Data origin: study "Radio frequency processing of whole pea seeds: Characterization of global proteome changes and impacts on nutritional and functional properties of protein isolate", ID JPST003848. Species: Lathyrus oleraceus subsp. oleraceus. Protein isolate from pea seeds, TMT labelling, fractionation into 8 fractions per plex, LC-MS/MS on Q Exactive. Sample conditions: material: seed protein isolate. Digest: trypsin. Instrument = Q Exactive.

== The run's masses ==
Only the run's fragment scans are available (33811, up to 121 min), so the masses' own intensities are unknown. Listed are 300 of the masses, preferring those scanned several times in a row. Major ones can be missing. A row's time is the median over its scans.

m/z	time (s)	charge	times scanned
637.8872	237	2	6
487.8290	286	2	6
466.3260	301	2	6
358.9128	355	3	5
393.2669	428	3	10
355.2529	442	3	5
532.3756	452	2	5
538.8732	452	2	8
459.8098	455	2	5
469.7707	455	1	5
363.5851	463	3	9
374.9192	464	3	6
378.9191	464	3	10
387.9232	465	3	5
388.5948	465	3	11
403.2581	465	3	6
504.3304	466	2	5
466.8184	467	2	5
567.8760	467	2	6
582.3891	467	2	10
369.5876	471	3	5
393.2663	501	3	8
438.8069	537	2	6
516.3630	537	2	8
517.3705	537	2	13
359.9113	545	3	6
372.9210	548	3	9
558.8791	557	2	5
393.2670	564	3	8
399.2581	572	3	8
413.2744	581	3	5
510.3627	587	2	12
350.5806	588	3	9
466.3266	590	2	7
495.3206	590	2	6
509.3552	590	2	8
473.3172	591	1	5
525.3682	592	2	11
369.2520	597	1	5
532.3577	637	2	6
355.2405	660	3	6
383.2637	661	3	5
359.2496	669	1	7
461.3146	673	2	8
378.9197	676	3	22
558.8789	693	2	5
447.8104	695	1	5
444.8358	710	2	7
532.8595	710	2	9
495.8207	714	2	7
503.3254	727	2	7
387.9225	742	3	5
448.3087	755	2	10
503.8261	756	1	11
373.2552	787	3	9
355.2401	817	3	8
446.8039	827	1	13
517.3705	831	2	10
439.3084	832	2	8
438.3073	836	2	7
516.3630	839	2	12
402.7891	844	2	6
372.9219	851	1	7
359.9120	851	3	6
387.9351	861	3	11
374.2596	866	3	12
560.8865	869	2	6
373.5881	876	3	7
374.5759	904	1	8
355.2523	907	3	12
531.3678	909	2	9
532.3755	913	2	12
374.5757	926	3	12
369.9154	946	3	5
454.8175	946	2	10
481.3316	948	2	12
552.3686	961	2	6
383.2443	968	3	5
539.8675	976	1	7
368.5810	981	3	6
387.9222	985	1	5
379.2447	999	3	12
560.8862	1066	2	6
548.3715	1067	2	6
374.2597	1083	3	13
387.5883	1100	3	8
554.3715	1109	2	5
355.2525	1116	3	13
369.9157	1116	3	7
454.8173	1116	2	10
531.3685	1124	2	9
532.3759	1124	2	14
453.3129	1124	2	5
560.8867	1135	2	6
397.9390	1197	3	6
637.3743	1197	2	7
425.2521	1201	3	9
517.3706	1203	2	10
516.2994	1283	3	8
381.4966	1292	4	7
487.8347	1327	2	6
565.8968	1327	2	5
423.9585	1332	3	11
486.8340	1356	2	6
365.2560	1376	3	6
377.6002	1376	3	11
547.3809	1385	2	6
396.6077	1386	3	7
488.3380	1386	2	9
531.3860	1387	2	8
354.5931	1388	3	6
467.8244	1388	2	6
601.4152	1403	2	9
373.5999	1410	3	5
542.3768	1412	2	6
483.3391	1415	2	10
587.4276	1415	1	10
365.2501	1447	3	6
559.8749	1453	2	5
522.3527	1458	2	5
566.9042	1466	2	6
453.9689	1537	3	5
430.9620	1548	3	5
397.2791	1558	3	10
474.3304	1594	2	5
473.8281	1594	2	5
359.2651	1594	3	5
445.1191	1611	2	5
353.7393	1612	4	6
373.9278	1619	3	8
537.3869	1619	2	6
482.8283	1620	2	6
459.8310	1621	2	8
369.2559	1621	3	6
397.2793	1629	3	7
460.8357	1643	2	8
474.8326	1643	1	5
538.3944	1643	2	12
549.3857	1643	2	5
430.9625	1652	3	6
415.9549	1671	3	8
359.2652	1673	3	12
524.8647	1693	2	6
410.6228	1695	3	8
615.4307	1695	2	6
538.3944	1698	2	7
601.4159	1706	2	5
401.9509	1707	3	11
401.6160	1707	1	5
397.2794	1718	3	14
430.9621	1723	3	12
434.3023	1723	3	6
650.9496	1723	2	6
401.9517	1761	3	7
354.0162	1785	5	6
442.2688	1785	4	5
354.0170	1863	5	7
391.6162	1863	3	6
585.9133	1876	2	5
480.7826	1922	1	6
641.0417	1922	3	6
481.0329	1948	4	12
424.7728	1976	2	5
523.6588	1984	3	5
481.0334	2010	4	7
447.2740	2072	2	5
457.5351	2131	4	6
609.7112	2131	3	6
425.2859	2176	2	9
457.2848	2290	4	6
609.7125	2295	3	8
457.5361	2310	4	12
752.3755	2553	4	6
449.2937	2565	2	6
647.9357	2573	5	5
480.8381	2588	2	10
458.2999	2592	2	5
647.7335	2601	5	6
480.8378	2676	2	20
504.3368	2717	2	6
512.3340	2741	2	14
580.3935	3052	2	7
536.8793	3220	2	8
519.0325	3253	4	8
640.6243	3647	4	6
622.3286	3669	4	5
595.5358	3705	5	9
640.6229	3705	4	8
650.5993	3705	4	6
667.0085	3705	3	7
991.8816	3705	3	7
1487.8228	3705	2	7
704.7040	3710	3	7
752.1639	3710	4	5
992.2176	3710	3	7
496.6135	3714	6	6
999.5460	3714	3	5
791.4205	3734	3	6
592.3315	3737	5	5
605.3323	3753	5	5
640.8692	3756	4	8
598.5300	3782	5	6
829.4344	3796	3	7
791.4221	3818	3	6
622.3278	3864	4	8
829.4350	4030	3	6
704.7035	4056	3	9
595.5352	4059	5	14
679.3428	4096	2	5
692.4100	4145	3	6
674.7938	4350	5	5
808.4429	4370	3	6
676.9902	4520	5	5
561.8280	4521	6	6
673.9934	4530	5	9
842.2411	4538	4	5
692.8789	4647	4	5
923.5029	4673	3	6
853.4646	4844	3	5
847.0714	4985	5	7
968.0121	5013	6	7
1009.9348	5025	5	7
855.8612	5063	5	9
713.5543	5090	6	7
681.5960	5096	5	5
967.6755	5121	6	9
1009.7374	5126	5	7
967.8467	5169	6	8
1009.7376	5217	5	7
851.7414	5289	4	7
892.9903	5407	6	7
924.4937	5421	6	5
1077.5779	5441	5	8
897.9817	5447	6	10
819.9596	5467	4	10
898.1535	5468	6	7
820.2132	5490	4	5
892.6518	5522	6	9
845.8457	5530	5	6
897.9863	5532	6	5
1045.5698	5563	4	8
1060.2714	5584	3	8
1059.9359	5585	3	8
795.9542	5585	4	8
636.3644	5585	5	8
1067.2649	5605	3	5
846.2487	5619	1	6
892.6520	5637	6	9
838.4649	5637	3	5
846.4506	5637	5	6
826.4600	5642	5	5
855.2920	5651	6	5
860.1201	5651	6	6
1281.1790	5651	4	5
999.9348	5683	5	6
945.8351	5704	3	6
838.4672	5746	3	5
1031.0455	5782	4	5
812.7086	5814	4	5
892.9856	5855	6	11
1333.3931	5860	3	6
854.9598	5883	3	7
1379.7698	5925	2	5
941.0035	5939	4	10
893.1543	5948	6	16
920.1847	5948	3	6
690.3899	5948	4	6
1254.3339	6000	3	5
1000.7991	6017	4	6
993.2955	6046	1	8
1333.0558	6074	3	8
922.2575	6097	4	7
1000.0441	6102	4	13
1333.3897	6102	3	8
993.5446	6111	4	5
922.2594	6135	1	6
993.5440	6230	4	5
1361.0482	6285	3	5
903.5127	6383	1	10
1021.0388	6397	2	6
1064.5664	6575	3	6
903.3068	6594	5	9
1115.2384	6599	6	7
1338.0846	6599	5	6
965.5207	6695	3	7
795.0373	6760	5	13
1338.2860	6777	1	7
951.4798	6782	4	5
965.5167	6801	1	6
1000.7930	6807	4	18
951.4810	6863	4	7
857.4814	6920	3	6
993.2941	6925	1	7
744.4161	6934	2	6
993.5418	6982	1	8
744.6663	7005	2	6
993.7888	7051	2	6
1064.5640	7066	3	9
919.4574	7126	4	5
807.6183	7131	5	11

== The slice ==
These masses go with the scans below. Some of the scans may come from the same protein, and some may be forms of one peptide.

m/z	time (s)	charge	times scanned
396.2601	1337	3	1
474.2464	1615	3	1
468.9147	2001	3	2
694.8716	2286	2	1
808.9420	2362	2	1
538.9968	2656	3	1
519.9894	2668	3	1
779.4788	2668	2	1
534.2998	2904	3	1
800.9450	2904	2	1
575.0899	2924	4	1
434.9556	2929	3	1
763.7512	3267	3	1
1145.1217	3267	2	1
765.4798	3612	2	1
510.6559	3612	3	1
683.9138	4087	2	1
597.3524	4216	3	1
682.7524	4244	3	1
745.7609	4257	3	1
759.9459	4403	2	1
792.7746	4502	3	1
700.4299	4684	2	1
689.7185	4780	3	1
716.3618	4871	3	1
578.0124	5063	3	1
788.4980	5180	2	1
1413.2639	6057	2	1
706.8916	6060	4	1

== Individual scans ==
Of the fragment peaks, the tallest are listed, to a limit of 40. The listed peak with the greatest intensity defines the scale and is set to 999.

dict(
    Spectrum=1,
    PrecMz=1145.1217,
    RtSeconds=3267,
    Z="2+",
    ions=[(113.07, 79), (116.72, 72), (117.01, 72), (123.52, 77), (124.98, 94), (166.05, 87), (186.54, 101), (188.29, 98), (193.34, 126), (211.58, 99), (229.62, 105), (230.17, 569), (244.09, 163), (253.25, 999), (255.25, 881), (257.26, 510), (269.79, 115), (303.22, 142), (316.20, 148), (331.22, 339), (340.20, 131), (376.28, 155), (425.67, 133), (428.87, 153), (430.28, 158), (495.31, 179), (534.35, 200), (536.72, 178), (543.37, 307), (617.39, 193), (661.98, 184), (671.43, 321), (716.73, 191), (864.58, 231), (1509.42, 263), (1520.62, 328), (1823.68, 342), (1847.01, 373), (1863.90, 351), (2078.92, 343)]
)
Fragment annotation: 376.28 [y1 +K[+229.1629]], 534.35 [y3 +SA], 331.22 [b1 +[+229.1629]-T], 430.28 [b2 +V], 543.37 [b3 +L], 671.43 [b4 +Q], 303.22 [a1], 230.17 [tag ion]
ID: [+229.1629]-TVLQFSSSSSSSQSLSAK[+229.1629]
Confidence: highly likely
From: Eukaryotic translation initiation factor 3 subunit F (KIW84_053718, A0A9D4WTV4)

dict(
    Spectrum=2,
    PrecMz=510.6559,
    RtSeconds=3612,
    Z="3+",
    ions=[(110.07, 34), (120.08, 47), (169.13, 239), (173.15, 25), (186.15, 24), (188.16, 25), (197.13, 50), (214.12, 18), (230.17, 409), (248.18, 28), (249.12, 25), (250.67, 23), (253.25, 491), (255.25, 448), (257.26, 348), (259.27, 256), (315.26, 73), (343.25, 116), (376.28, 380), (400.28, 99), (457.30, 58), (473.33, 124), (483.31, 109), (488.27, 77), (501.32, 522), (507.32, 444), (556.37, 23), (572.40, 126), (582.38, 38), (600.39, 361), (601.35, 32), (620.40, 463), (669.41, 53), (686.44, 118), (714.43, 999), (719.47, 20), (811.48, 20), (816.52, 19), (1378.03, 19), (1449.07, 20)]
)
Fragment annotation: 376.28 [y1 +K[+229.1629]], 507.32 [y2 +M], 620.40 [y3 +I], 719.47 [y4 +V], 816.52 [y5 +P], 343.25 [b1 +[+229.1629]-I], 400.28 [b2 +G], 501.32 [b3 +T], 600.39 [b4 +V], 714.43 [b5 +N], 811.48 [b6 +P], 483.31 [b3-H2O], 582.38 [b4-H2O], 315.26 [a1], 473.33 [a3], 572.40 [a4], 686.44 [a5], 169.13 [internal PV-CO], 197.13 [internal PV], 214.12 [internal VN], 230.17 [tag ion]
ID: [+229.1629]-IGTVNPVIMK[+229.1629]
Confidence: almost certain
From: GRAM domain-containing protein (KIW84_033158, A0A9D5B3C0)

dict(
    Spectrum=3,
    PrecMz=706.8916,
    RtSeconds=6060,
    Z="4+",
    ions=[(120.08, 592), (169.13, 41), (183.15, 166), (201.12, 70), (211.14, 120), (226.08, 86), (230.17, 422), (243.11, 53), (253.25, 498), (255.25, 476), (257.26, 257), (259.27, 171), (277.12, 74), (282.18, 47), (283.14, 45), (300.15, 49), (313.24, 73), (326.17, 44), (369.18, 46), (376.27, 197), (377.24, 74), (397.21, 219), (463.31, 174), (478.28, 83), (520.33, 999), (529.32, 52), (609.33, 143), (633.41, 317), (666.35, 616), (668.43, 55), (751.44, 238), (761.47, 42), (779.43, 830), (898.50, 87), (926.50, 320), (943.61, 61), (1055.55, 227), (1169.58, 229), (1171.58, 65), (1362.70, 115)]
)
Fragment annotation: 376.27 [y1 +K[+229.1629]], 463.31 [y2 +S], 520.33 [y3 +G], 633.41 [y4 +L], 761.47 [y5 +Q], 377.24 [b1 +[+229.1629]-F], 478.28 [b2 +T], 609.33 [b3 +M], 666.35 [b4 +G], 779.43 [b5 +L], 926.50 [b6 +F], 1055.55 [b7 +E], 1169.58 [b8 +N], 1362.70 [b10-NH3], 751.44 [a5], 898.50 [a6], 183.15 [internal PL-CO], 201.12 [internal LS], 211.14 [internal PL], 243.11 [internal NQ], 277.12 [internal FE], 282.18 [internal PLA], 300.15 [internal LAD], 397.21 [internal PLAD], 120.08 [immonium F], 230.17 [tag ion]
ID: [+229.1629]-FTMGLFENPLADLSLANQLGSK[+229.1629]
Confidence: almost certain
From: beta-glucosidase (KIW84_053220, A0A9D5AD22)

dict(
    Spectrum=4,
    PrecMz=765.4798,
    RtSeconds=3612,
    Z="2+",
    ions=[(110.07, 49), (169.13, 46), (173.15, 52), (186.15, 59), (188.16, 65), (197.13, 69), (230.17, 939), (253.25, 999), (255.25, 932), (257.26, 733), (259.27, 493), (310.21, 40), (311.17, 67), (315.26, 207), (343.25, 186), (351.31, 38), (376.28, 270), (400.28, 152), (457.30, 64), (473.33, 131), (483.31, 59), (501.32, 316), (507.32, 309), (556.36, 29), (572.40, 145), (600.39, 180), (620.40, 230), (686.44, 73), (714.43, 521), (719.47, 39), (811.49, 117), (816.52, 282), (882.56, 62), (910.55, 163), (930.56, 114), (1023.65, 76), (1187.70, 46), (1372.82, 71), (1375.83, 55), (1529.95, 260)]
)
Same neutral mass as scan 2, at another charge and at about the same time. Shared peaks include that scan's b4, b5, b6, y1, y2, y3, y4 and y5.
Fragment annotation: 376.28 [y1 +K[+229.1629]], 507.32 [y2 +M], 620.40 [y3 +I], 719.47 [y4 +V], 816.52 [y5 +P], 930.56 [y6 +N], 1187.70 [y9 +GTV], 343.25 [b1 +[+229.1629]-I], 400.28 [b2 +G], 501.32 [b3 +T], 600.39 [b4 +V], 714.43 [b5 +N], 811.49 [b6 +P], 910.55 [b7 +V], 1023.65 [b8 +I], 483.31 [b3-H2O], 315.26 [a1], 473.33 [a3], 572.40 [a4], 686.44 [a5], 882.56 [a7], 1529.95 [prec], 310.21 [internal PVI], 311.17 [internal VNP], 230.17 [tag ion]
ID: [+229.1629]-IGTVNPVIMK[+229.1629]
Confidence: almost certain
From: GRAM domain-containing protein (KIW84_033158, A0A9D5B3C0)

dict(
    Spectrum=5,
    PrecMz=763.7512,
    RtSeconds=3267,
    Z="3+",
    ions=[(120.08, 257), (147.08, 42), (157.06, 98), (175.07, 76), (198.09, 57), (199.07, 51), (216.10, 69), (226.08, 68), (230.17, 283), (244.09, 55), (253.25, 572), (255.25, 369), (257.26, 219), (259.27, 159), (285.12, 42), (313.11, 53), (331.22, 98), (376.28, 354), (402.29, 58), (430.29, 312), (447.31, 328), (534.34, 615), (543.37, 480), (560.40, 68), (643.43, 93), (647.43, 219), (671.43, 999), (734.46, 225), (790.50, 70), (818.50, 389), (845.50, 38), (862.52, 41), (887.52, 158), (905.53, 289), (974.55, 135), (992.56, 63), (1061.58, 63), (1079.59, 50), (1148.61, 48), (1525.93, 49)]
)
Same neutral mass as scan 1, at another charge and at about the same time. Shared peaks include that scan's b1, b2, b3, b4, y1 and y3.
Fragment annotation: 376.28 [y1 +K[+229.1629]], 447.31 [y2 +A], 534.34 [y3 +S], 647.43 [y4 +L], 734.46 [y5 +S], 862.52 [y6 +Q], 331.22 [b1 +[+229.1629]-T], 430.29 [b2 +V], 543.37 [b3 +L], 671.43 [b4 +Q], 818.50 [b5 +F], 905.53 [b6 +S], 992.56 [b7 +S], 1079.59 [b8 +S], 845.50 [y6-NH3], 887.52 [b6-H2O], 974.55 [b7-H2O], 1061.58 [b8-H2O], 1148.61 [b9-H2O], 402.29 [a2], 643.43 [a4], 790.50 [a5], 147.08 [internal SS-CO], 157.06 [internal SS-H2O], 175.07 [internal SS], 198.09 [internal SQ-H2O], 216.10 [internal SQ], 120.08 [immonium F], 230.17 [tag ion]
ID: [+229.1629]-TVLQFSSSSSSSQSLSAK[+229.1629]
Confidence: almost certain
From: Eukaryotic translation initiation factor 3 subunit F (KIW84_053718, A0A9D4WTV4)

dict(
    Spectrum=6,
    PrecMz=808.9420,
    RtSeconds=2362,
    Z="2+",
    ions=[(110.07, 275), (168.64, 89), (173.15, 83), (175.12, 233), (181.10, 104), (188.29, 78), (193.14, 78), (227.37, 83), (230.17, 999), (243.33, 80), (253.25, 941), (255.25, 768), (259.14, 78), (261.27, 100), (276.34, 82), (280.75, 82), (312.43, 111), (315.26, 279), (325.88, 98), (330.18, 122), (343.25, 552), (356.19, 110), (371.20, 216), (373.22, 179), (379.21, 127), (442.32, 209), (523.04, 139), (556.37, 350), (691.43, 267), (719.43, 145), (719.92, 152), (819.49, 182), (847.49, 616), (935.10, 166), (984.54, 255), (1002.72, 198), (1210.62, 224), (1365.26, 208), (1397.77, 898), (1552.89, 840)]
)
Fragment annotation: 175.12 [y1 +R], 373.22 [y3 +PT], 343.25 [b1 +[+229.1629]-L], 442.32 [b2 +V], 556.37 [b3 +N], 719.43 [b4 +Y], 847.49 [b5 +Q], 984.54 [b6 +H], 259.14 [y2-NH3], 356.19 [y3-NH3], 315.26 [a1], 691.43 [a4], 819.49 [a5], 379.21 [internal QHL], 110.07 [immonium H], 230.17 [tag ion]
ID: [+229.1629]-LVNYQHLM[+15.9949]PTR
Confidence: almost certain
From: 60S ribosomal protein L27 (KIW84_014168, A0A9D5BME2)

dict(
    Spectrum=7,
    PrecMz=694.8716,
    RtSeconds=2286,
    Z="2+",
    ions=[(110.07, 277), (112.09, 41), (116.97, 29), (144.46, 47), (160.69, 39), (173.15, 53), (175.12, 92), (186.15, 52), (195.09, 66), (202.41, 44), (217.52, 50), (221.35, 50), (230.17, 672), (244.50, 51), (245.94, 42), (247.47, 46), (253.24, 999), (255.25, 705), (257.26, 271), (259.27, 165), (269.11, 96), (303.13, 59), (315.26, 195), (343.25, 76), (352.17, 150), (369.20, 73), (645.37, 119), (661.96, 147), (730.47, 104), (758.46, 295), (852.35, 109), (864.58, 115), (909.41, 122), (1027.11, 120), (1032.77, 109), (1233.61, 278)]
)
Fragment annotation: 175.12 [y1 +R], 369.20 [y3 +HG], 343.25 [b1 +[+229.1629]-I], 645.37 [b4 +TNS], 758.46 [b5 +L], 352.17 [y3-NH3], 315.26 [a1], 730.47 [a5], 303.13 [internal TNS], 110.07 [immonium H], 112.09 [immonium R-NH3], 230.17 [tag ion]
ID: [+229.1629]-ITNSLMMHGR
Confidence: about even
Could also be: [+229.1629]-LTNSLMMHGR [about even]
The I/L forms fit the peaks equally well.
From: Ribosomal protein S5 (KIW84_031092, A0A9D4XU33)

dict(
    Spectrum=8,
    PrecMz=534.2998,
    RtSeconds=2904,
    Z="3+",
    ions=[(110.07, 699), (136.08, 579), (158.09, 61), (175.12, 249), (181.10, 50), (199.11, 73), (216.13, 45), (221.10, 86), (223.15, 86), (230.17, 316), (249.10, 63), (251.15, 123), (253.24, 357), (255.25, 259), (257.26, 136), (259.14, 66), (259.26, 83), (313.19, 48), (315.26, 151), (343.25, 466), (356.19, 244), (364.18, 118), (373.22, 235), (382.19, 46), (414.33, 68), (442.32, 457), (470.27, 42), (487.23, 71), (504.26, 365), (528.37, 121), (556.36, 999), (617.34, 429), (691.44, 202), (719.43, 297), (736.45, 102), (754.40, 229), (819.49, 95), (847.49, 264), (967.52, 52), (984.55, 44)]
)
Against scan 6, this peptide measures about 15.99 Da lighter. The peaks in common include scan 6's b1, b2, b3, b4, b5, b6, y1 and y3.
Fragment annotation: 175.12 [y1 +R], 373.22 [y3 +PT], 504.26 [y4 +M], 617.34 [y5 +L], 754.40 [y6 +H], 343.25 [b1 +[+229.1629]-L], 442.32 [b2 +V], 556.36 [b3 +N], 719.43 [b4 +Y], 847.49 [b5 +Q], 984.55 [b6 +H], 158.09 [y1-NH3], 259.14 [y2-NH3], 356.19 [y3-NH3], 487.23 [y4-NH3], 967.52 [b6-NH3], 315.26 [a1], 414.33 [a2], 528.37 [a3], 691.44 [a4], 819.49 [a5], 181.10 [internal PT-H2O], 199.11 [internal PT], 223.15 [internal HL-CO], 251.15 [internal HL], 382.19 [internal HLM], 110.07 [immonium H], 136.08 [immonium Y], 230.17 [tag ion]
ID: [+229.1629]-LVNYQHLMPTR
Confidence: almost certain
From: 60S ribosomal protein L27 (KIW84_014168, A0A9D5BME2)

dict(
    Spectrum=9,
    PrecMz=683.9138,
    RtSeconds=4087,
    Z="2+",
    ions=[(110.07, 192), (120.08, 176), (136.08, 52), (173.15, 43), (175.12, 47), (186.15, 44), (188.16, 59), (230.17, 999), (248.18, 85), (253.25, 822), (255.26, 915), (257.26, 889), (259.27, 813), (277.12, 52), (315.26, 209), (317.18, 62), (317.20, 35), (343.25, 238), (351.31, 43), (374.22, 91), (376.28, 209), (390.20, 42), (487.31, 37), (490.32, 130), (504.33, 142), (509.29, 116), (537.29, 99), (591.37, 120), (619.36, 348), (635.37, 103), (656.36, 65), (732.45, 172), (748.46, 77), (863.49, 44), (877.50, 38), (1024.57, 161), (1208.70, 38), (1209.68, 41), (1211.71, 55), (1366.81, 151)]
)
Fragment annotation: 376.28 [y1 +K[+229.1629]], 504.33 [y2 +Q], 635.37 [y3 +M], 748.46 [y4 +L], 877.50 [y5 +E], 1024.57 [y6 +F], 343.25 [b1 +[+229.1629]-I], 490.32 [b2 +F], 619.36 [b3 +E], 732.45 [b4 +L], 863.49 [b5 +M], 487.31 [y2-NH3], 315.26 [a1], 591.37 [a3], 1366.81 [prec], 390.20 [internal FEL], 120.08 [immonium F], 230.17 [tag ion]
ID: [+229.1629]-IFELMQK[+229.1629]
Confidence: almost certain
From: Uncharacterized protein (KIW84_042216, A0A9D5ASS7)

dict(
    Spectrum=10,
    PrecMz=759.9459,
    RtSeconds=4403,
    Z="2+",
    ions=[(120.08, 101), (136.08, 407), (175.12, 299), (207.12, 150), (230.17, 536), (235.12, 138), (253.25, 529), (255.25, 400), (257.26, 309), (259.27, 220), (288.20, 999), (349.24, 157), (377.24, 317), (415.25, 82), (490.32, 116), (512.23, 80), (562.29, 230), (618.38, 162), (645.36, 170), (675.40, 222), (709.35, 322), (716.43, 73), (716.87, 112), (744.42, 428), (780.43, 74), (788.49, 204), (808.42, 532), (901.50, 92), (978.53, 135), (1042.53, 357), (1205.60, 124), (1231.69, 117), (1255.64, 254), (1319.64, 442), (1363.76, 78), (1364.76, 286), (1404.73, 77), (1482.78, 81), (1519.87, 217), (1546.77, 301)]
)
Fragment annotation: 175.12 [y1 +R], 288.20 [y2 +I], 901.50 [y8], 377.24 [b1 +[+229.1629]-F], 490.32 [b2 +L], 618.38 [b3 +Q], 675.40 [b4 +G], 788.49 [b5 +L], 1231.69 [b9], 349.24 [a1], 120.08 [immonium F], 230.17 [tag ion]
ID: [+229.1629]-FLQGLLTNDIR
Confidence: almost certain
From: CAF17 C-terminal domain-containing protein (KIW84_053308, A0A9D4WSW5)

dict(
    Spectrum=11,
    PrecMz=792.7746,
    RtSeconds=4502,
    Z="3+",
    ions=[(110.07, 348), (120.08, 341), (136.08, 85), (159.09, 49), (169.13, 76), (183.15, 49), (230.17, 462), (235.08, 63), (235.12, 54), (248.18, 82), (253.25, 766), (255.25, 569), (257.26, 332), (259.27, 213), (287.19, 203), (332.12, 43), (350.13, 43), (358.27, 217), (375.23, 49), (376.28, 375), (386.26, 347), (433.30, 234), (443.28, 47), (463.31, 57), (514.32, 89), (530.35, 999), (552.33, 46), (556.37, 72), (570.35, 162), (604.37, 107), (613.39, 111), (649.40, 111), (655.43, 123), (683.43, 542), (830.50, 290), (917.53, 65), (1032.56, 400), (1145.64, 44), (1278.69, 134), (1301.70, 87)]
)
Fragment annotation: 376.28 [y1 +K[+229.1629]], 433.30 [y2 +G], 530.35 [y3 +P], 287.19 [b1 +[+229.1629]-G], 386.26 [b2 +V], 570.35 [b4 +PS], 683.43 [b5 +L], 830.50 [b6 +F], 917.53 [b7 +S], 1032.56 [b8 +D], 1145.64 [b9 +L], 649.40 [y4-H2O], 552.33 [b4-H2O], 1301.70 [b11-H2O], 358.27 [a2], 655.43 [a5], 235.12 [internal HP], 332.12 [internal FSD-H2O], 350.13 [internal FSD], 110.07 [immonium H], 120.08 [immonium F], 136.08 [immonium Y], 230.17 [tag ion]
ID: [+229.1629]-GVPSLFSDLSSLYNHPGK[+229.1629]
Confidence: almost certain
From: Uncharacterized protein (KIW84_058243, A0A9D5AP37)

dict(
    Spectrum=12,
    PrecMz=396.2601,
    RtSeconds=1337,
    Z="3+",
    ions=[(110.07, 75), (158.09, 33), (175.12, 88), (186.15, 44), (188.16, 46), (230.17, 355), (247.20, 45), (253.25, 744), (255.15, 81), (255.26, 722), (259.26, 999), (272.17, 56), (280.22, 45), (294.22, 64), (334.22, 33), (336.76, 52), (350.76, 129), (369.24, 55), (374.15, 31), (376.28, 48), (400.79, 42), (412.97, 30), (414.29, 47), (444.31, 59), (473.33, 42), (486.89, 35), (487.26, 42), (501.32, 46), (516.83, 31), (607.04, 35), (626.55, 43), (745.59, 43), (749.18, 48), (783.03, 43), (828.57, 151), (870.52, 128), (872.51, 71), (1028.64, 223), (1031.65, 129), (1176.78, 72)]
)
Fragment annotation: none made
ID: no peptide assigned

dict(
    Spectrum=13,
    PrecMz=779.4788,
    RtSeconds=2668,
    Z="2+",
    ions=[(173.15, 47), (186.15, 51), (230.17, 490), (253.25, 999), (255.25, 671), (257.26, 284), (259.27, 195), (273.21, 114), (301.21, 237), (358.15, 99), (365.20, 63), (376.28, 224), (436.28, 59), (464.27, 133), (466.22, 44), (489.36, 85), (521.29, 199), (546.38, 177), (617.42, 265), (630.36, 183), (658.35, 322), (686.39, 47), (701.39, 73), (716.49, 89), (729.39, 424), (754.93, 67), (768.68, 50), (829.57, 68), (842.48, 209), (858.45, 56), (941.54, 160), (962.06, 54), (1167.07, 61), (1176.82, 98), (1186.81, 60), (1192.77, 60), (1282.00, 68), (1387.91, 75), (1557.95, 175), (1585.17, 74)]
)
Fragment annotation: 376.28 [y1 +K[+229.1629]], 489.36 [y2 +I], 546.38 [y3 +G], 617.42 [y4 +A], 716.49 [y5 +V], 829.57 [y6 +L], 301.21 [b1 +[+229.1629]-A], 464.27 [b2 +Y], 521.29 [b3 +G], 658.35 [b4 +H], 729.39 [b5 +A], 365.20 [b5^2], 842.48 [b6 +L], 941.54 [b7 +V], 273.21 [a1], 436.28 [a2], 630.36 [a4], 701.39 [a5], 1557.95 [prec], 358.15 [internal YGH], 230.17 [tag ion]
ID: [+229.1629]-AYGHALVAGIK[+229.1629]
Confidence: almost certain
From: 60S ribosomal protein L27 (KIW84_014168, A0A9D5BME2)

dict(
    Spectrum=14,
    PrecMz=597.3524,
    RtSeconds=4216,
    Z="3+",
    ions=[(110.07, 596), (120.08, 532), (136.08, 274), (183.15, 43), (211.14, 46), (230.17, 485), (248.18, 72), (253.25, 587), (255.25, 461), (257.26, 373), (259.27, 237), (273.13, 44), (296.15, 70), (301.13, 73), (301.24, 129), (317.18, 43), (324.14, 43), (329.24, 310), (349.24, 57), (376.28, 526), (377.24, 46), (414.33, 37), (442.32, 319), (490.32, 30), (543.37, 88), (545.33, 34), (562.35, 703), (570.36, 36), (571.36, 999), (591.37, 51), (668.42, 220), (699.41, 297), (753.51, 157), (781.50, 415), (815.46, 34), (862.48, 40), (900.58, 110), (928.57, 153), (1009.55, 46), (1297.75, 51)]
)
Fragment annotation: 376.28 [y1 +K[+229.1629]], 562.35 [y2 +W], 699.41 [y3 +H], 862.48 [y4 +Y], 1009.55 [y5 +F], 329.24 [b1 +[+229.1629]-V], 442.32 [b2 +L], 571.36 [b3 +E], 668.42 [b4 +P], 781.50 [b5 +L], 928.57 [b6 +F], 545.33 [y2-NH3], 301.24 [a1], 414.33 [a2], 543.37 [a3], 753.51 [a5], 900.58 [a6], 183.15 [internal PL-CO], 211.14 [internal PL], 273.13 [internal YH-CO], 296.15 [internal HW-CO], 301.13 [internal YH], 324.14 [internal HW], 110.07 [immonium H], 120.08 [immonium F], 136.08 [immonium Y], 230.17 [tag ion]
ID: [+229.1629]-VLEPLFYHWK[+229.1629]
Confidence: almost certain
From: Sulfite reductase [ferredoxin], chloroplastic (SIR, Q75NZ0)

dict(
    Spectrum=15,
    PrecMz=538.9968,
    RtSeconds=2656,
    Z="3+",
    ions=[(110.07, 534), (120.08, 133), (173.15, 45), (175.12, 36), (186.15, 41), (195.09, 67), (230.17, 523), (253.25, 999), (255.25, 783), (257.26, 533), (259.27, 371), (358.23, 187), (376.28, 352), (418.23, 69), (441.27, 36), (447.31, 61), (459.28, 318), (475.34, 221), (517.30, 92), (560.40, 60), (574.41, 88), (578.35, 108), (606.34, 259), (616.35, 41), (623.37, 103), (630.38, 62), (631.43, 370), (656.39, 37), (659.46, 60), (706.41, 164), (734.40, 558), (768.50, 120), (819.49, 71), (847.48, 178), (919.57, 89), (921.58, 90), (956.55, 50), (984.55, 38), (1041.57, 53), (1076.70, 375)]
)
Fragment annotation: 376.28 [y1 +K[+229.1629]], 475.34 [y2 +V], 574.41 [y3 +V], 631.43 [y4 +G], 768.50 [y5 +H], 358.23 [b1 +[+229.1629]-Q], 459.28 [b2 +T], 606.34 [b3 +F], 734.40 [b4 +Q], 847.48 [b5 +L], 984.55 [b6 +H], 1041.57 [b7 +G], 441.27 [b2-H2O], 578.35 [a3], 706.41 [a4], 819.49 [a5], 956.55 [a6], 195.09 [internal HG], 110.07 [immonium H], 120.08 [immonium F], 230.17 [tag ion]
ID: [+229.1629]-QTFQLHGVVK[+229.1629]
Confidence: almost certain
From: Sulfite reductase [ferredoxin], chloroplastic (SIR, Q75NZ0)

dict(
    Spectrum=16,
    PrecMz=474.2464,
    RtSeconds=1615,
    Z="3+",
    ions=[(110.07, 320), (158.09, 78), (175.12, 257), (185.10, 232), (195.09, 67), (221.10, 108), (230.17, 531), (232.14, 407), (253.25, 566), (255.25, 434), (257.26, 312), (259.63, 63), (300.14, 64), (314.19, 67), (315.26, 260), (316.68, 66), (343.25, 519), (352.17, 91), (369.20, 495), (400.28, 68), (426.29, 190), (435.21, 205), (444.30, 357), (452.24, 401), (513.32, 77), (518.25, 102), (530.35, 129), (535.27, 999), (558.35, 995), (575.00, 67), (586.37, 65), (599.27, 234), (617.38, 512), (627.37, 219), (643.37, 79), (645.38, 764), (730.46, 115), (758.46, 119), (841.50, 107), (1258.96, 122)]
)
Fragment annotation: 175.12 [y1 +R], 232.14 [y2 +G], 369.20 [y3 +H], 185.10 [y3^2], 343.25 [b1 +[+229.1629]-I], 444.30 [b2 +T], 558.35 [b3 +N], 645.38 [b4 +S], 758.46 [b5 +L], 158.09 [y1-NH3], 352.17 [y3-NH3], 452.24 [y4-CH4SO], 599.27 [y5-CH4SO], 426.29 [b2-H2O], 627.37 [b4-H2O], 841.50 [b6-CH4SO], 315.26 [a1], 530.35 [a3], 617.38 [a4], 730.46 [a5], 195.09 [internal HG], 110.07 [immonium H], 230.17 [tag ion]
ID: [+229.1629]-ITNSLM[+15.9949]M[+15.9949]HGR
Confidence: about even
Could also be: [+229.1629]-LTNSLM[+15.9949]M[+15.9949]HGR [about even]
The I/L forms fit the peaks equally well.
From: Ribosomal protein S5 (KIW84_031092, A0A9D4XU33)

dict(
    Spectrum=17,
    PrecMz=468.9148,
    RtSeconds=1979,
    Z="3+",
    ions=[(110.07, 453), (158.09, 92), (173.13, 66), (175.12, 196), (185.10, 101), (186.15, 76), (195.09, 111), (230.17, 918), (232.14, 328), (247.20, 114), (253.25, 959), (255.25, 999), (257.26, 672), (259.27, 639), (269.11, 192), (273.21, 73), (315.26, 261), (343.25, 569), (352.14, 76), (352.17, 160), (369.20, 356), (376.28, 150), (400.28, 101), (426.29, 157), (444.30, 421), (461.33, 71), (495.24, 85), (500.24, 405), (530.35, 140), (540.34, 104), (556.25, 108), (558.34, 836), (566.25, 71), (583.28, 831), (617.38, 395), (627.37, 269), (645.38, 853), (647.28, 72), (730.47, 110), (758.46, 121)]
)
Fragment annotation: 175.12 [y1 +R], 232.14 [y2 +G], 369.20 [y3 +H], 185.10 [y3^2], 500.24 [y4 +M], 647.28 [y5 +M[+15.9949]], 343.25 [b1 +[+229.1629]-I], 444.30 [b2 +T], 558.34 [b3 +N], 645.38 [b4 +S], 758.46 [b5 +L], 158.09 [y1-NH3], 352.17 [y3-NH3], 583.28 [y5-CH4SO], 426.29 [b2-H2O], 540.34 [b3-H2O], 627.37 [b4-H2O], 315.26 [a1], 530.35 [a3], 617.38 [a4], 730.47 [a5], 195.09 [internal HG], 269.11 [internal MH], 110.07 [immonium H], 230.17 [tag ion]
ID: [+229.1629]-ITNSLM[+15.9949]MHGR
Confidence: about even
Could also be: [+229.1629]-LTNSLM[+15.9949]MHGR [about even]
The I/L forms fit the peaks equally well.
From: Ribosomal protein S5 (KIW84_031092, A0A9D4XU33)

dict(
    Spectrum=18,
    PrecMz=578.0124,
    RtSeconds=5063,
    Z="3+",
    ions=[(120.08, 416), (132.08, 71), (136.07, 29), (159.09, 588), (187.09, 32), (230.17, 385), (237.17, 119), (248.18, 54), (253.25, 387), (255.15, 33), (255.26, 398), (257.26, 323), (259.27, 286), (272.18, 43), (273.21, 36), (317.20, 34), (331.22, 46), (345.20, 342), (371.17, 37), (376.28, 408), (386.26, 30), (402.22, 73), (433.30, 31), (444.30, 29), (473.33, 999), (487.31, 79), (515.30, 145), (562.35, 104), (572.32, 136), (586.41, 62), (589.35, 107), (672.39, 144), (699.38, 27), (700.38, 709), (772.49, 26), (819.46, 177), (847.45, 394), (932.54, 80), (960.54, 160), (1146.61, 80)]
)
Fragment annotation: 376.28 [y1 +K[+229.1629]], 473.33 [y2 +P], 237.17 [y2^2], 586.41 [y3 +L], 772.49 [y4 +W], 345.20 [b1 +[+229.1629]-N[+0.9840]], 402.22 [b2 +G], 515.30 [b3 +I], 572.32 [b4 +G], 700.38 [b5 +Q], 847.45 [b6 +F], 960.54 [b7 +L], 1146.61 [b8 +W], 317.20 [a1], 487.31 [a3], 672.39 [a5], 819.46 [a6], 932.54 [a7], 120.08 [immonium F], 159.09 [immonium W], 230.17 [tag ion]
ID: [+229.1629]-N[+0.9840]GIGQFLWLPK[+229.1629]
Confidence: almost certain
From: Cyclase-like protein 2 (KIW84_065898, A0A9D4WFZ1)

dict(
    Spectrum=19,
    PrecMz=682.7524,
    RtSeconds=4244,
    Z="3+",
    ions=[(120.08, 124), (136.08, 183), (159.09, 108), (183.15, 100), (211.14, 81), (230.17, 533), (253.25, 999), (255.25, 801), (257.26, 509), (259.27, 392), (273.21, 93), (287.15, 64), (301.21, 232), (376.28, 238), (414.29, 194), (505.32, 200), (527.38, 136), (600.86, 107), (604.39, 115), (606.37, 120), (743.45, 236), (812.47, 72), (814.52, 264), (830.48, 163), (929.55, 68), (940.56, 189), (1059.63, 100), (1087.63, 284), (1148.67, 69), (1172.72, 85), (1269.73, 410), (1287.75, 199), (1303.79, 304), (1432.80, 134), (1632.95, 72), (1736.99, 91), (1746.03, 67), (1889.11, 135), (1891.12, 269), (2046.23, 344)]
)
Fragment annotation: 376.28 [y1 +K[+229.1629]], 505.32 [y2 +E], 604.39 [y3 +V], 814.52 [y5 +PL], 1303.79 [y9], 1632.95 [y12 +LTD], 1746.03 [y13 +L], 301.21 [b1 +[+229.1629]-A], 414.29 [b2 +L], 527.38 [b3 +L], 743.45 [b5 +TD], 830.48 [b6 +S], 929.55 [b7 +V], 812.47 [b6-H2O], 273.21 [a1], 2046.23 [prec], 120.08 [immonium F], 230.17 [tag ion]
ID: [+229.1629]-ALLTDSVFRPLVEK[+229.1629]
Confidence: almost certain
From: L-ascorbate peroxidase, cytosolic (APX1, P48534)
Probably mixed in: [+229.1629]-K[+229.1629]HSEFISYPIYLWTEK[+229.1629], 4+, precursor 682.89. Ions: 606.37 [y3], 940.56 [b4], 1087.63 [b5], 1287.75 [b7]

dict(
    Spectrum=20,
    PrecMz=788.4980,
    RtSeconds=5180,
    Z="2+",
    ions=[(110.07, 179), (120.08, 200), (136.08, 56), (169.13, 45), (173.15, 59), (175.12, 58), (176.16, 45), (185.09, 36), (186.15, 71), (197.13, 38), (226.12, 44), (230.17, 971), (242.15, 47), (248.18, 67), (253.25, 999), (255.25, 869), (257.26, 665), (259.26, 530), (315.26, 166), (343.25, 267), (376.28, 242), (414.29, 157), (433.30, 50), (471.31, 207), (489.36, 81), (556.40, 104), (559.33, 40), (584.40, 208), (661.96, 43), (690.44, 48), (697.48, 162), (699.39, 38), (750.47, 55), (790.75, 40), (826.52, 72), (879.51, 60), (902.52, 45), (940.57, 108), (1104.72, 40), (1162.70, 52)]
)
Fragment annotation: 376.28 [y1 +K[+229.1629]], 489.36 [y2 +I], 750.47 [y4 +NF], 879.51 [y5 +E], 1162.70 [y8 +GLL], 343.25 [b1 +[+229.1629]-L], 414.29 [b2 +A], 471.31 [b3 +G], 584.40 [b4 +L], 697.48 [b5 +L], 826.52 [b6 +E], 940.57 [b7 +N], 315.26 [a1], 556.40 [a4], 242.15 [internal AGL], 120.08 [immonium F], 230.17 [tag ion]
ID: [+229.1629]-LAGLLENFIK[+229.1629]
Confidence: almost certain
From: Eukaryotic translation initiation factor 5A-1 (KIW84_033208, A0A9D4XVC3)

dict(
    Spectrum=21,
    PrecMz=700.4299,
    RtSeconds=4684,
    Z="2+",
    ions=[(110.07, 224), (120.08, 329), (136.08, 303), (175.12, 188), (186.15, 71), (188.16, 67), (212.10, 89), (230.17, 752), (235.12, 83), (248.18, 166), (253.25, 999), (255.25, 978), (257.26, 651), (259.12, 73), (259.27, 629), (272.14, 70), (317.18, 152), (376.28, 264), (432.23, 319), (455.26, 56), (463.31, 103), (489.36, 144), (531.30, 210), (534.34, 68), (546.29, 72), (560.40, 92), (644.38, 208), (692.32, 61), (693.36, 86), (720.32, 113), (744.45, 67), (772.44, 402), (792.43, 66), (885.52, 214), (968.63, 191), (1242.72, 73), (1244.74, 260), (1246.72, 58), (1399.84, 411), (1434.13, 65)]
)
Fragment annotation: 175.12 [y1 +R], 968.63 [y8], 432.23 [b2 +[+229.1629]-SD], 531.30 [b3 +V], 644.38 [b4 +L], 772.44 [b5 +Q], 885.52 [b6 +L], 272.14 [y2-NH3], 744.45 [a5], 1399.84 [prec], 230.17 [tag ion]
ID: [+229.1629]-SDVLQLLLNR
Confidence: almost certain
From: Importin subunit alpha (KIW84_061923, A0A9D4W6C8)

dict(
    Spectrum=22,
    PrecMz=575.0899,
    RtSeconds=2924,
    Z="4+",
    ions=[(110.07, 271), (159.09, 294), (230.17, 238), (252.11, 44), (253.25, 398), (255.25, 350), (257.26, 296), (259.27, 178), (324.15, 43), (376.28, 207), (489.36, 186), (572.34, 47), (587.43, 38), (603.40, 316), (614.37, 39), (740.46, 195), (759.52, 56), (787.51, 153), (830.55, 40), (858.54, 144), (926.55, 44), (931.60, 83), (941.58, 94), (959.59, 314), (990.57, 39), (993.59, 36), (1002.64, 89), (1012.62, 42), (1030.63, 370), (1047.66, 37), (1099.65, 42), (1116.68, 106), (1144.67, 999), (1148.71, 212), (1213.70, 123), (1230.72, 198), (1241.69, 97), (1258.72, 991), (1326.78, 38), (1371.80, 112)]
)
Fragment annotation: 376.28 [y1 +K[+229.1629]], 489.36 [y2 +L], 603.40 [y3 +N], 740.46 [y4 +H], 926.55 [y5 +W], 587.43 [b1 +[+229.1629]-K[+229.1629]], 787.51 [b3 +AE], 858.54 [b4 +A], 959.59 [b5 +T], 1030.63 [b6 +A], 1144.67 [b7 +N], 1258.72 [b8 +N], 1371.80 [b9 +I], 941.58 [b5-H2O], 1012.62 [b6-H2O], 1241.69 [b8-NH3], 830.55 [a4], 931.60 [a5], 1002.64 [a6], 1116.68 [a7], 1230.72 [a8], 252.11 [internal HN], 324.15 [internal WH], 110.07 [immonium H], 159.09 [immonium W], 230.17 [tag ion]
ID: [+229.1629]-K[+229.1629]AEATANNIWHNLK[+229.1629]
Confidence: almost certain
From: GRAM domain-containing protein (KIW84_033158, A0A9D5B3C0)

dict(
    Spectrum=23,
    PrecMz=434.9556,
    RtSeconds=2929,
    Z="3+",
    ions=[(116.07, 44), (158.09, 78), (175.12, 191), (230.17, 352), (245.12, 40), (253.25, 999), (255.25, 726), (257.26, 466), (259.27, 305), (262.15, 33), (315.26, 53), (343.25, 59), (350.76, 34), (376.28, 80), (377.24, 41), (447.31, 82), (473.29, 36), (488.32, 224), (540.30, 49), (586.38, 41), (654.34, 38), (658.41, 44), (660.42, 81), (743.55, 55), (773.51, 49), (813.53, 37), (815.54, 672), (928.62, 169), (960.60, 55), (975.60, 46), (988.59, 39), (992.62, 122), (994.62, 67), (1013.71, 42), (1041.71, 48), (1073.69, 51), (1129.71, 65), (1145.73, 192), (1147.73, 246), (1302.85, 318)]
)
Fragment annotation: 175.12 [y1 +R], 262.15 [y2 +S], 488.32 [y4 +LL], 960.60 [y6 +K[+229.1629]D], 343.25 [b1 +[+229.1629]-I], 350.76 [b2^2 +K[+229.1629]], 815.54 [b3 +D], 928.62 [b4 +L], 1041.71 [b5 +L], 158.09 [y1-NH3], 245.12 [y2-NH3], 315.26 [a1], 1013.71 [a5], 1302.85 [prec], 586.38 [internal K[+229.1629]DL], 230.17 [tag ion]
ID: [+229.1629]-IK[+229.1629]DLLSR
Confidence: highly likely
From: beta-glucosidase (KIW84_053220, A0A9D5AD22)

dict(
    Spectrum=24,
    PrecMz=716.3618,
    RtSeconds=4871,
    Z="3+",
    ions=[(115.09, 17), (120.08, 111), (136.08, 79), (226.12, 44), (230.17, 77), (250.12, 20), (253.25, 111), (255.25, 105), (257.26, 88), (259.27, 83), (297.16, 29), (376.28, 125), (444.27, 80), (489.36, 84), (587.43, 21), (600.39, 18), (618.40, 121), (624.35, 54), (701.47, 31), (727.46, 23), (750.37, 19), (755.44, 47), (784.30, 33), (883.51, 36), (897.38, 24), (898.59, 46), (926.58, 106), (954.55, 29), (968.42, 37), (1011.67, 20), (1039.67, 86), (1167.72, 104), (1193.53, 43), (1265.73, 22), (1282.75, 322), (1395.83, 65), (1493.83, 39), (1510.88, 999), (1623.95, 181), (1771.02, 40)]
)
Fragment annotation: 784.30 [y6], 897.38 [y7 +L], 968.42 [y8 +A], 1193.53 [y10 +PQ], 444.27 [b2 +[+229.1629]-VD], 883.51 [b6], 954.55 [b7 +A], 624.35 [b4-H2O], 230.17 [tag ion]
ID: [+229.1629]-VDPTLQAPQALC[+45.9877]IC[+45.9877]PTR
Confidence: highly likely
From: RNA helicase (KIW84_062095, A0A9D5A7U9)
Probably mixed in: [+229.1629]-K[+229.1629]NPQLQDLDIFVNYVEIK[+229.1629], 4+, precursor 716.67. Ions: 376.28 [y1], 489.36 [y2], 618.40 [y3], 701.47 [b2], 926.58 [b4], 1039.67 [b5], 1167.72 [b6], 1282.75 [b7], 1395.83 [b8], 1623.95 [b10], 1771.02 [b11]

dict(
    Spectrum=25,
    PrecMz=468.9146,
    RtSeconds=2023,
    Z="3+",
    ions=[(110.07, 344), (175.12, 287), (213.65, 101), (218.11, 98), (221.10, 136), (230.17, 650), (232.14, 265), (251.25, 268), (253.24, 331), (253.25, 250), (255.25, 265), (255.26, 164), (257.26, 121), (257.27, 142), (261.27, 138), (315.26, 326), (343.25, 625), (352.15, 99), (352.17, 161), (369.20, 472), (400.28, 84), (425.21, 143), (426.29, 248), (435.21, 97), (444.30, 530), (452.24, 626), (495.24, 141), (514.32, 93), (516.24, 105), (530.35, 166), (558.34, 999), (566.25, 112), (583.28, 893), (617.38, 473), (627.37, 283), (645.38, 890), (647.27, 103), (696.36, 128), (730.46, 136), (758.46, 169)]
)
Fragment annotation: 175.12 [y1 +R], 232.14 [y2 +G], 369.20 [y3 +H], 516.24 [y4 +M[+15.9949]], 647.27 [y5 +M], 343.25 [b1 +[+229.1629]-I], 444.30 [b2 +T], 558.34 [b3 +N], 645.38 [b4 +S], 758.46 [b5 +L], 352.17 [y3-NH3], 452.24 [y4-CH4SO], 583.28 [y5-CH4SO], 696.36 [y6-CH4SO], 426.29 [b2-H2O], 627.37 [b4-H2O], 315.26 [a1], 530.35 [a3], 617.38 [a4], 730.46 [a5], 110.07 [immonium H], 230.17 [tag ion]
ID: [+229.1629]-ITNSLMM[+15.9949]HGR
Confidence: about even
Could also be: [+229.1629]-LTNSLMM[+15.9949]HGR [about even]
The I/L forms fit the peaks equally well.
From: Ribosomal protein S5 (KIW84_031092, A0A9D4XU33)

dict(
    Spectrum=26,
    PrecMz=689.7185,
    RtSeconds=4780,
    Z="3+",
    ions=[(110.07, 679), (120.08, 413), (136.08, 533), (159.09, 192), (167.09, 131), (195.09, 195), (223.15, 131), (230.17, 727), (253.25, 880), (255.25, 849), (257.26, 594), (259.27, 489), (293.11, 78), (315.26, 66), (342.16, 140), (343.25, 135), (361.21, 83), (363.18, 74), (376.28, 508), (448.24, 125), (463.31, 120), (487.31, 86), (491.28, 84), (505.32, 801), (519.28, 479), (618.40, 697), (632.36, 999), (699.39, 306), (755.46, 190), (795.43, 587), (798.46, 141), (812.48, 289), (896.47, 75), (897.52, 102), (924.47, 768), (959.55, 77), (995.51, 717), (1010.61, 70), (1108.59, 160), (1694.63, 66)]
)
Fragment annotation: 376.28 [y1 +K[+229.1629]], 505.32 [y2 +E], 618.40 [y3 +I], 755.46 [y4 +H], 812.48 [y5 +G], 959.55 [y6 +F], 361.21 [b1 +[+229.1629]-M], 448.24 [b2 +S], 519.28 [b3 +A], 632.36 [b4 +L], 795.43 [b5 +Y], 924.47 [b6 +E], 995.51 [b7 +A], 1108.59 [b8 +L], 487.31 [y2-H2O], 491.28 [a3], 896.47 [a6], 167.09 [internal GH-CO], 195.09 [internal GH], 293.11 [internal YE], 342.16 [internal FGH], 110.07 [immonium H], 120.08 [immonium F], 136.08 [immonium Y], 230.17 [tag ion]
ID: [+229.1629]-MSALYEALFGHIEK[+229.1629]
Confidence: almost certain
From: Eukaryotic translation initiation factor 5A-1 (KIW84_033208, A0A9D4XVC3)

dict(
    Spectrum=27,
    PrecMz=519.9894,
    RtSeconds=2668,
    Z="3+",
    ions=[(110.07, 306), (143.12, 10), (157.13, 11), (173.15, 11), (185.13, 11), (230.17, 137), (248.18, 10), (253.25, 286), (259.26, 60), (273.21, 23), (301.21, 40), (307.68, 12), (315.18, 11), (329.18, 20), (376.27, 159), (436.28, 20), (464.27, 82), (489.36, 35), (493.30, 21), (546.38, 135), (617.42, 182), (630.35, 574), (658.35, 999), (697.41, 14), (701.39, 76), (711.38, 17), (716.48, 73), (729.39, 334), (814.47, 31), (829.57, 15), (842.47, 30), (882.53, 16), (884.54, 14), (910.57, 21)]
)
Same neutral mass as scan 13, at another charge and at about the same time. Recurring here: that scan's b5, b6, y1, y2, y3, y4, y5 and y6.
Fragment annotation: 376.27 [y1 +K[+229.1629]], 489.36 [y2 +I], 546.38 [y3 +G], 617.42 [y4 +A], 716.48 [y5 +V], 829.57 [y6 +L], 301.21 [b1 +[+229.1629]-A], 464.27 [b2 +Y], 658.35 [b4 +GH], 729.39 [b5 +A], 842.47 [b6 +L], 711.38 [b5-H2O], 273.21 [a1], 436.28 [a2], 493.30 [a3], 630.35 [a4], 701.39 [a5], 814.47 [a6], 157.13 [internal AL-CO], 185.13 [internal AL], 110.07 [immonium H], 230.17 [tag ion]
ID: [+229.1629]-AYGHALVAGIK[+229.1629]
Confidence: almost certain
From: 60S ribosomal protein L27 (KIW84_014168, A0A9D5BME2)

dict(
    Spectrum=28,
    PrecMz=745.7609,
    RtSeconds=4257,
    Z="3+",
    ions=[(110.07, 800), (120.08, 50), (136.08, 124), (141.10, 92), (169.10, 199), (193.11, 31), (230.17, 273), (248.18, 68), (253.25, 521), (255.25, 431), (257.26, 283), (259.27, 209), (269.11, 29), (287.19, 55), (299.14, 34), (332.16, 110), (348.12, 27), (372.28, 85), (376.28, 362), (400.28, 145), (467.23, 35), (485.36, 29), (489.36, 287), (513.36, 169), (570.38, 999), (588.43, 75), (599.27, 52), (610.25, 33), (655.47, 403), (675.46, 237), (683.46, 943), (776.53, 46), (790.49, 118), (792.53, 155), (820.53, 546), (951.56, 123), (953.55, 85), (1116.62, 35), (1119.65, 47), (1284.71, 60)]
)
Fragment annotation: 376.28 [y1 +K[+229.1629]], 489.36 [y2 +I], 588.43 [y3 +V], 675.46 [y4 +S], 790.49 [y5 +D], 953.55 [y6 +Y], 1116.62 [y7 +Y], 1284.71 [y9 +PA], 287.19 [b1 +[+229.1629]-G], 400.28 [b2 +L], 513.36 [b3 +L], 570.38 [b4 +G], 683.46 [b5 +I], 820.53 [b6 +H], 951.56 [b7 +M], 1119.65 [b9 +PA], 372.28 [a2], 485.36 [a3], 655.47 [a5], 792.53 [a6], 141.10 [internal PA-CO], 169.10 [internal PA], 269.11 [internal HM], 332.16 [internal PAY], 610.25 [internal PAYYD], 110.07 [immonium H], 136.08 [immonium Y], 230.17 [tag ion]
ID: [+229.1629]-GLLGIHMPAYYDSVIK[+229.1629]
Confidence: almost certain
From: beta-glucosidase (KIW84_053220, A0A9D5AD22)

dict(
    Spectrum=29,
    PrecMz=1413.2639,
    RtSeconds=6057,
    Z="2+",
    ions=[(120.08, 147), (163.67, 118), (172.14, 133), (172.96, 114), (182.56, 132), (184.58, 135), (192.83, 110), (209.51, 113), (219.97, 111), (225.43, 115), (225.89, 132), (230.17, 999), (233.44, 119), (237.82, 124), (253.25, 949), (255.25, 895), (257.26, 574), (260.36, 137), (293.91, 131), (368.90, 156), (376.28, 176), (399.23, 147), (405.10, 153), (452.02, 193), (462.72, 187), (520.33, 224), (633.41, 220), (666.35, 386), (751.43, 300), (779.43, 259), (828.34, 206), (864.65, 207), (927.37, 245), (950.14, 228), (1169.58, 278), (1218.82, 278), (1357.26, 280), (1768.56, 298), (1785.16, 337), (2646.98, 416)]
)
Fragment annotation: 376.28 [y1 +K[+229.1629]], 520.33 [y3 +GS], 633.41 [y4 +L], 666.35 [b4], 779.43 [b5 +L], 1169.58 [b8 +FEN], 751.43 [a5], 120.08 [immonium F], 230.17 [tag ion]
ID: [+229.1629]-FTMGLFENPLADLSLAN[+0.9840]QLGSK[+229.1629]
Confidence: less likely
Could also be: [+229.1629]-FTMGLFENPLADLSLANQ[+0.9840]LGSK[+229.1629] [less likely]; [+229.1629]-FTMGLFENPLADLSLANQLGSK[+229.1629] isolated at M+1 [less likely]
A deamidated peptide is hard to tell from a heavier isotope of the unmodified one.
From: beta-glucosidase (KIW84_053220, A0A9D5AD22)

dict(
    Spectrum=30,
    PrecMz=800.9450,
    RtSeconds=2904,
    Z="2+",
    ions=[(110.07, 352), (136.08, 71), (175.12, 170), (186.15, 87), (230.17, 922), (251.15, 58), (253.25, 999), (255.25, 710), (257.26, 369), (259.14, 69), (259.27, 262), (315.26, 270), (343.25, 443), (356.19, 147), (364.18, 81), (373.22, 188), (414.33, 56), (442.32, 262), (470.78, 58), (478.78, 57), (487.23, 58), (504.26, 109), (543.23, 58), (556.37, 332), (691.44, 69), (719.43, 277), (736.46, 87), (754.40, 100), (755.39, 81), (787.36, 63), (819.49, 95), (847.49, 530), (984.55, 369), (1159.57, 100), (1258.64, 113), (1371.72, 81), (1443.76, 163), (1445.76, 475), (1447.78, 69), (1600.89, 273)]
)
The same neutral mass as scan 8, at another charge and at about the same time. Recurring here: that scan's b3, b4, b5, b6, y1, y3, y4 and y6.
Fragment annotation: 175.12 [y1 +R], 373.22 [y3 +PT], 504.26 [y4 +M], 754.40 [y6 +HL], 1159.57 [y9 +NYQ], 1258.64 [y10 +V], 343.25 [b1 +[+229.1629]-L], 442.32 [b2 +V], 556.37 [b3 +N], 719.43 [b4 +Y], 847.49 [b5 +Q], 984.55 [b6 +H], 259.14 [y2-NH3], 356.19 [y3-NH3], 487.23 [y4-NH3], 315.26 [a1], 414.33 [a2], 691.44 [a4], 819.49 [a5], 1600.89 [prec], 251.15 [internal HL], 543.23 [internal NYQH], 110.07 [immonium H], 136.08 [immonium Y], 230.17 [tag ion]
ID: [+229.1629]-LVNYQHLMPTR
Confidence: almost certain
From: 60S ribosomal protein L27 (KIW84_014168, A0A9D5BME2)

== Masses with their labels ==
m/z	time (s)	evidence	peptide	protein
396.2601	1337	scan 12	not assigned	-
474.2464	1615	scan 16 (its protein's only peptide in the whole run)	[+229.1629]-ITNSLM[+15.9949]M[+15.9949]HGR (I or L uncertain)	Ribosomal protein S5 (A0A9D4XU33) (rests on one peptide)
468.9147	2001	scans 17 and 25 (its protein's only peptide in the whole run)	[+229.1629]-ITNSLM[+15.9949]MHGR (I or L uncertain)	Ribosomal protein S5 (A0A9D4XU33) (rests on one peptide)
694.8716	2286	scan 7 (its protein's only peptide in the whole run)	[+229.1629]-ITNSLMMHGR (I or L uncertain)	Ribosomal protein S5 (A0A9D4XU33) (rests on one peptide)
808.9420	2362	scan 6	[+229.1629]-LVNYQHLM[+15.9949]PTR	60S ribosomal protein L27 (A0A9D5BME2)
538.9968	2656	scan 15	[+229.1629]-QTFQLHGVVK[+229.1629]	SIR
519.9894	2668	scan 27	[+229.1629]-AYGHALVAGIK[+229.1629]	60S ribosomal protein L27 (A0A9D5BME2)
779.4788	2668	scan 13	[+229.1629]-AYGHALVAGIK[+229.1629]	60S ribosomal protein L27 (A0A9D5BME2)
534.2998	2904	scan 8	[+229.1629]-LVNYQHLMPTR	60S ribosomal protein L27 (A0A9D5BME2)
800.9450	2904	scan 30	[+229.1629]-LVNYQHLMPTR	60S ribosomal protein L27 (A0A9D5BME2)
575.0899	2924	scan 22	[+229.1629]-K[+229.1629]AEATANNIWHNLK[+229.1629]	GRAM domain-containing protein (A0A9D5B3C0)
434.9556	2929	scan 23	[+229.1629]-IK[+229.1629]DLLSR	beta-glucosidase (A0A9D5AD22)
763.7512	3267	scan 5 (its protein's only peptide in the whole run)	[+229.1629]-TVLQFSSSSSSSQSLSAK[+229.1629]	Eukaryotic translation initiation factor 3 subunit F (A0A9D4WTV4) (rests on one peptide)
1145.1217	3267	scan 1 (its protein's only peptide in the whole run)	[+229.1629]-TVLQFSSSSSSSQSLSAK[+229.1629]	Eukaryotic translation initiation factor 3 subunit F (A0A9D4WTV4) (rests on one peptide)
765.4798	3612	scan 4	[+229.1629]-IGTVNPVIMK[+229.1629]	GRAM domain-containing protein (A0A9D5B3C0)
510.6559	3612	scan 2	[+229.1629]-IGTVNPVIMK[+229.1629]	GRAM domain-containing protein (A0A9D5B3C0)
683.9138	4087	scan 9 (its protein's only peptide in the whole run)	[+229.1629]-IFELMQK[+229.1629]	Uncharacterized protein (A0A9D5ASS7) (rests on one peptide)
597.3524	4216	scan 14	[+229.1629]-VLEPLFYHWK[+229.1629]	SIR
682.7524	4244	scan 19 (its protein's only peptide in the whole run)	[+229.1629]-ALLTDSVFRPLVEK[+229.1629]	APX1 (rests on one peptide)
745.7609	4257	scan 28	[+229.1629]-GLLGIHMPAYYDSVIK[+229.1629]	beta-glucosidase (A0A9D5AD22)
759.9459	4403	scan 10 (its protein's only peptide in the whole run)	[+229.1629]-FLQGLLTNDIR	CAF17 C-terminal domain-containing protein (A0A9D4WSW5) (rests on one peptide)
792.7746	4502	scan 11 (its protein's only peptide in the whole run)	[+229.1629]-GVPSLFSDLSSLYNHPGK[+229.1629]	Uncharacterized protein (A0A9D5AP37) (rests on one peptide)
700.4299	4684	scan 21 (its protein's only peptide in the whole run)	[+229.1629]-SDVLQLLLNR	Importin subunit alpha (A0A9D4W6C8) (rests on one peptide)
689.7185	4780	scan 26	[+229.1629]-MSALYEALFGHIEK[+229.1629]	Eukaryotic translation initiation factor 5A-1 (A0A9D4XVC3)
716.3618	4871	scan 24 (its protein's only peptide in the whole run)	[+229.1629]-VDPTLQAPQALC[+45.9877]IC[+45.9877]PTR	RNA helicase (A0A9D5A7U9) (rests on one peptide)
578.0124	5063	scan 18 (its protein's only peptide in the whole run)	[+229.1629]-N[+0.9840]GIGQFLWLPK[+229.1629]	Cyclase-like protein 2 (A0A9D4WFZ1) (rests on one peptide)
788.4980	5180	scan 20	[+229.1629]-LAGLLENFIK[+229.1629]	Eukaryotic translation initiation factor 5A-1 (A0A9D4XVC3)
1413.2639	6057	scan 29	[+229.1629]-FTMGLFENPLADLSLAN[+0.9840]QLGSK[+229.1629] (uncertain)	beta-glucosidase (A0A9D5AD22)
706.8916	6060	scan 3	[+229.1629]-FTMGLFENPLADLSLANQLGSK[+229.1629]	beta-glucosidase (A0A9D5AD22)

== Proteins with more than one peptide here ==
- Scans 2, 4 and 22: 2 peptides of GRAM domain-containing protein (KIW84_033158, A0A9D5B3C0). These scans cover residues 109-122 and 220-229 of its 280 residues.
- Scans 3, 23, 28 and 29: 3 peptides of beta-glucosidase (KIW84_053220, A0A9D5AD22). These scans cover residues 39-45, 252-267 and 377-398 of its 627 residues.
- Scans 6, 8, 13, 27 and 30: 2 peptides of 60S ribosomal protein L27 (KIW84_014168, A0A9D5BME2). These scans cover residues 37-47 and 74-84 of its 135 residues.
- Scans 14 and 15: 2 peptides of Sulfite reductase [ferredoxin], chloroplastic (SIR, Q75NZ0). These scans cover residues 160-169 and 592-601 of its 685 residues.
- Scans 20 and 26: 2 peptides of Eukaryotic translation initiation factor 5A-1 (KIW84_033208, A0A9D4XVC3). These scans cover residues 87-96 and 321-334 of its 438 residues.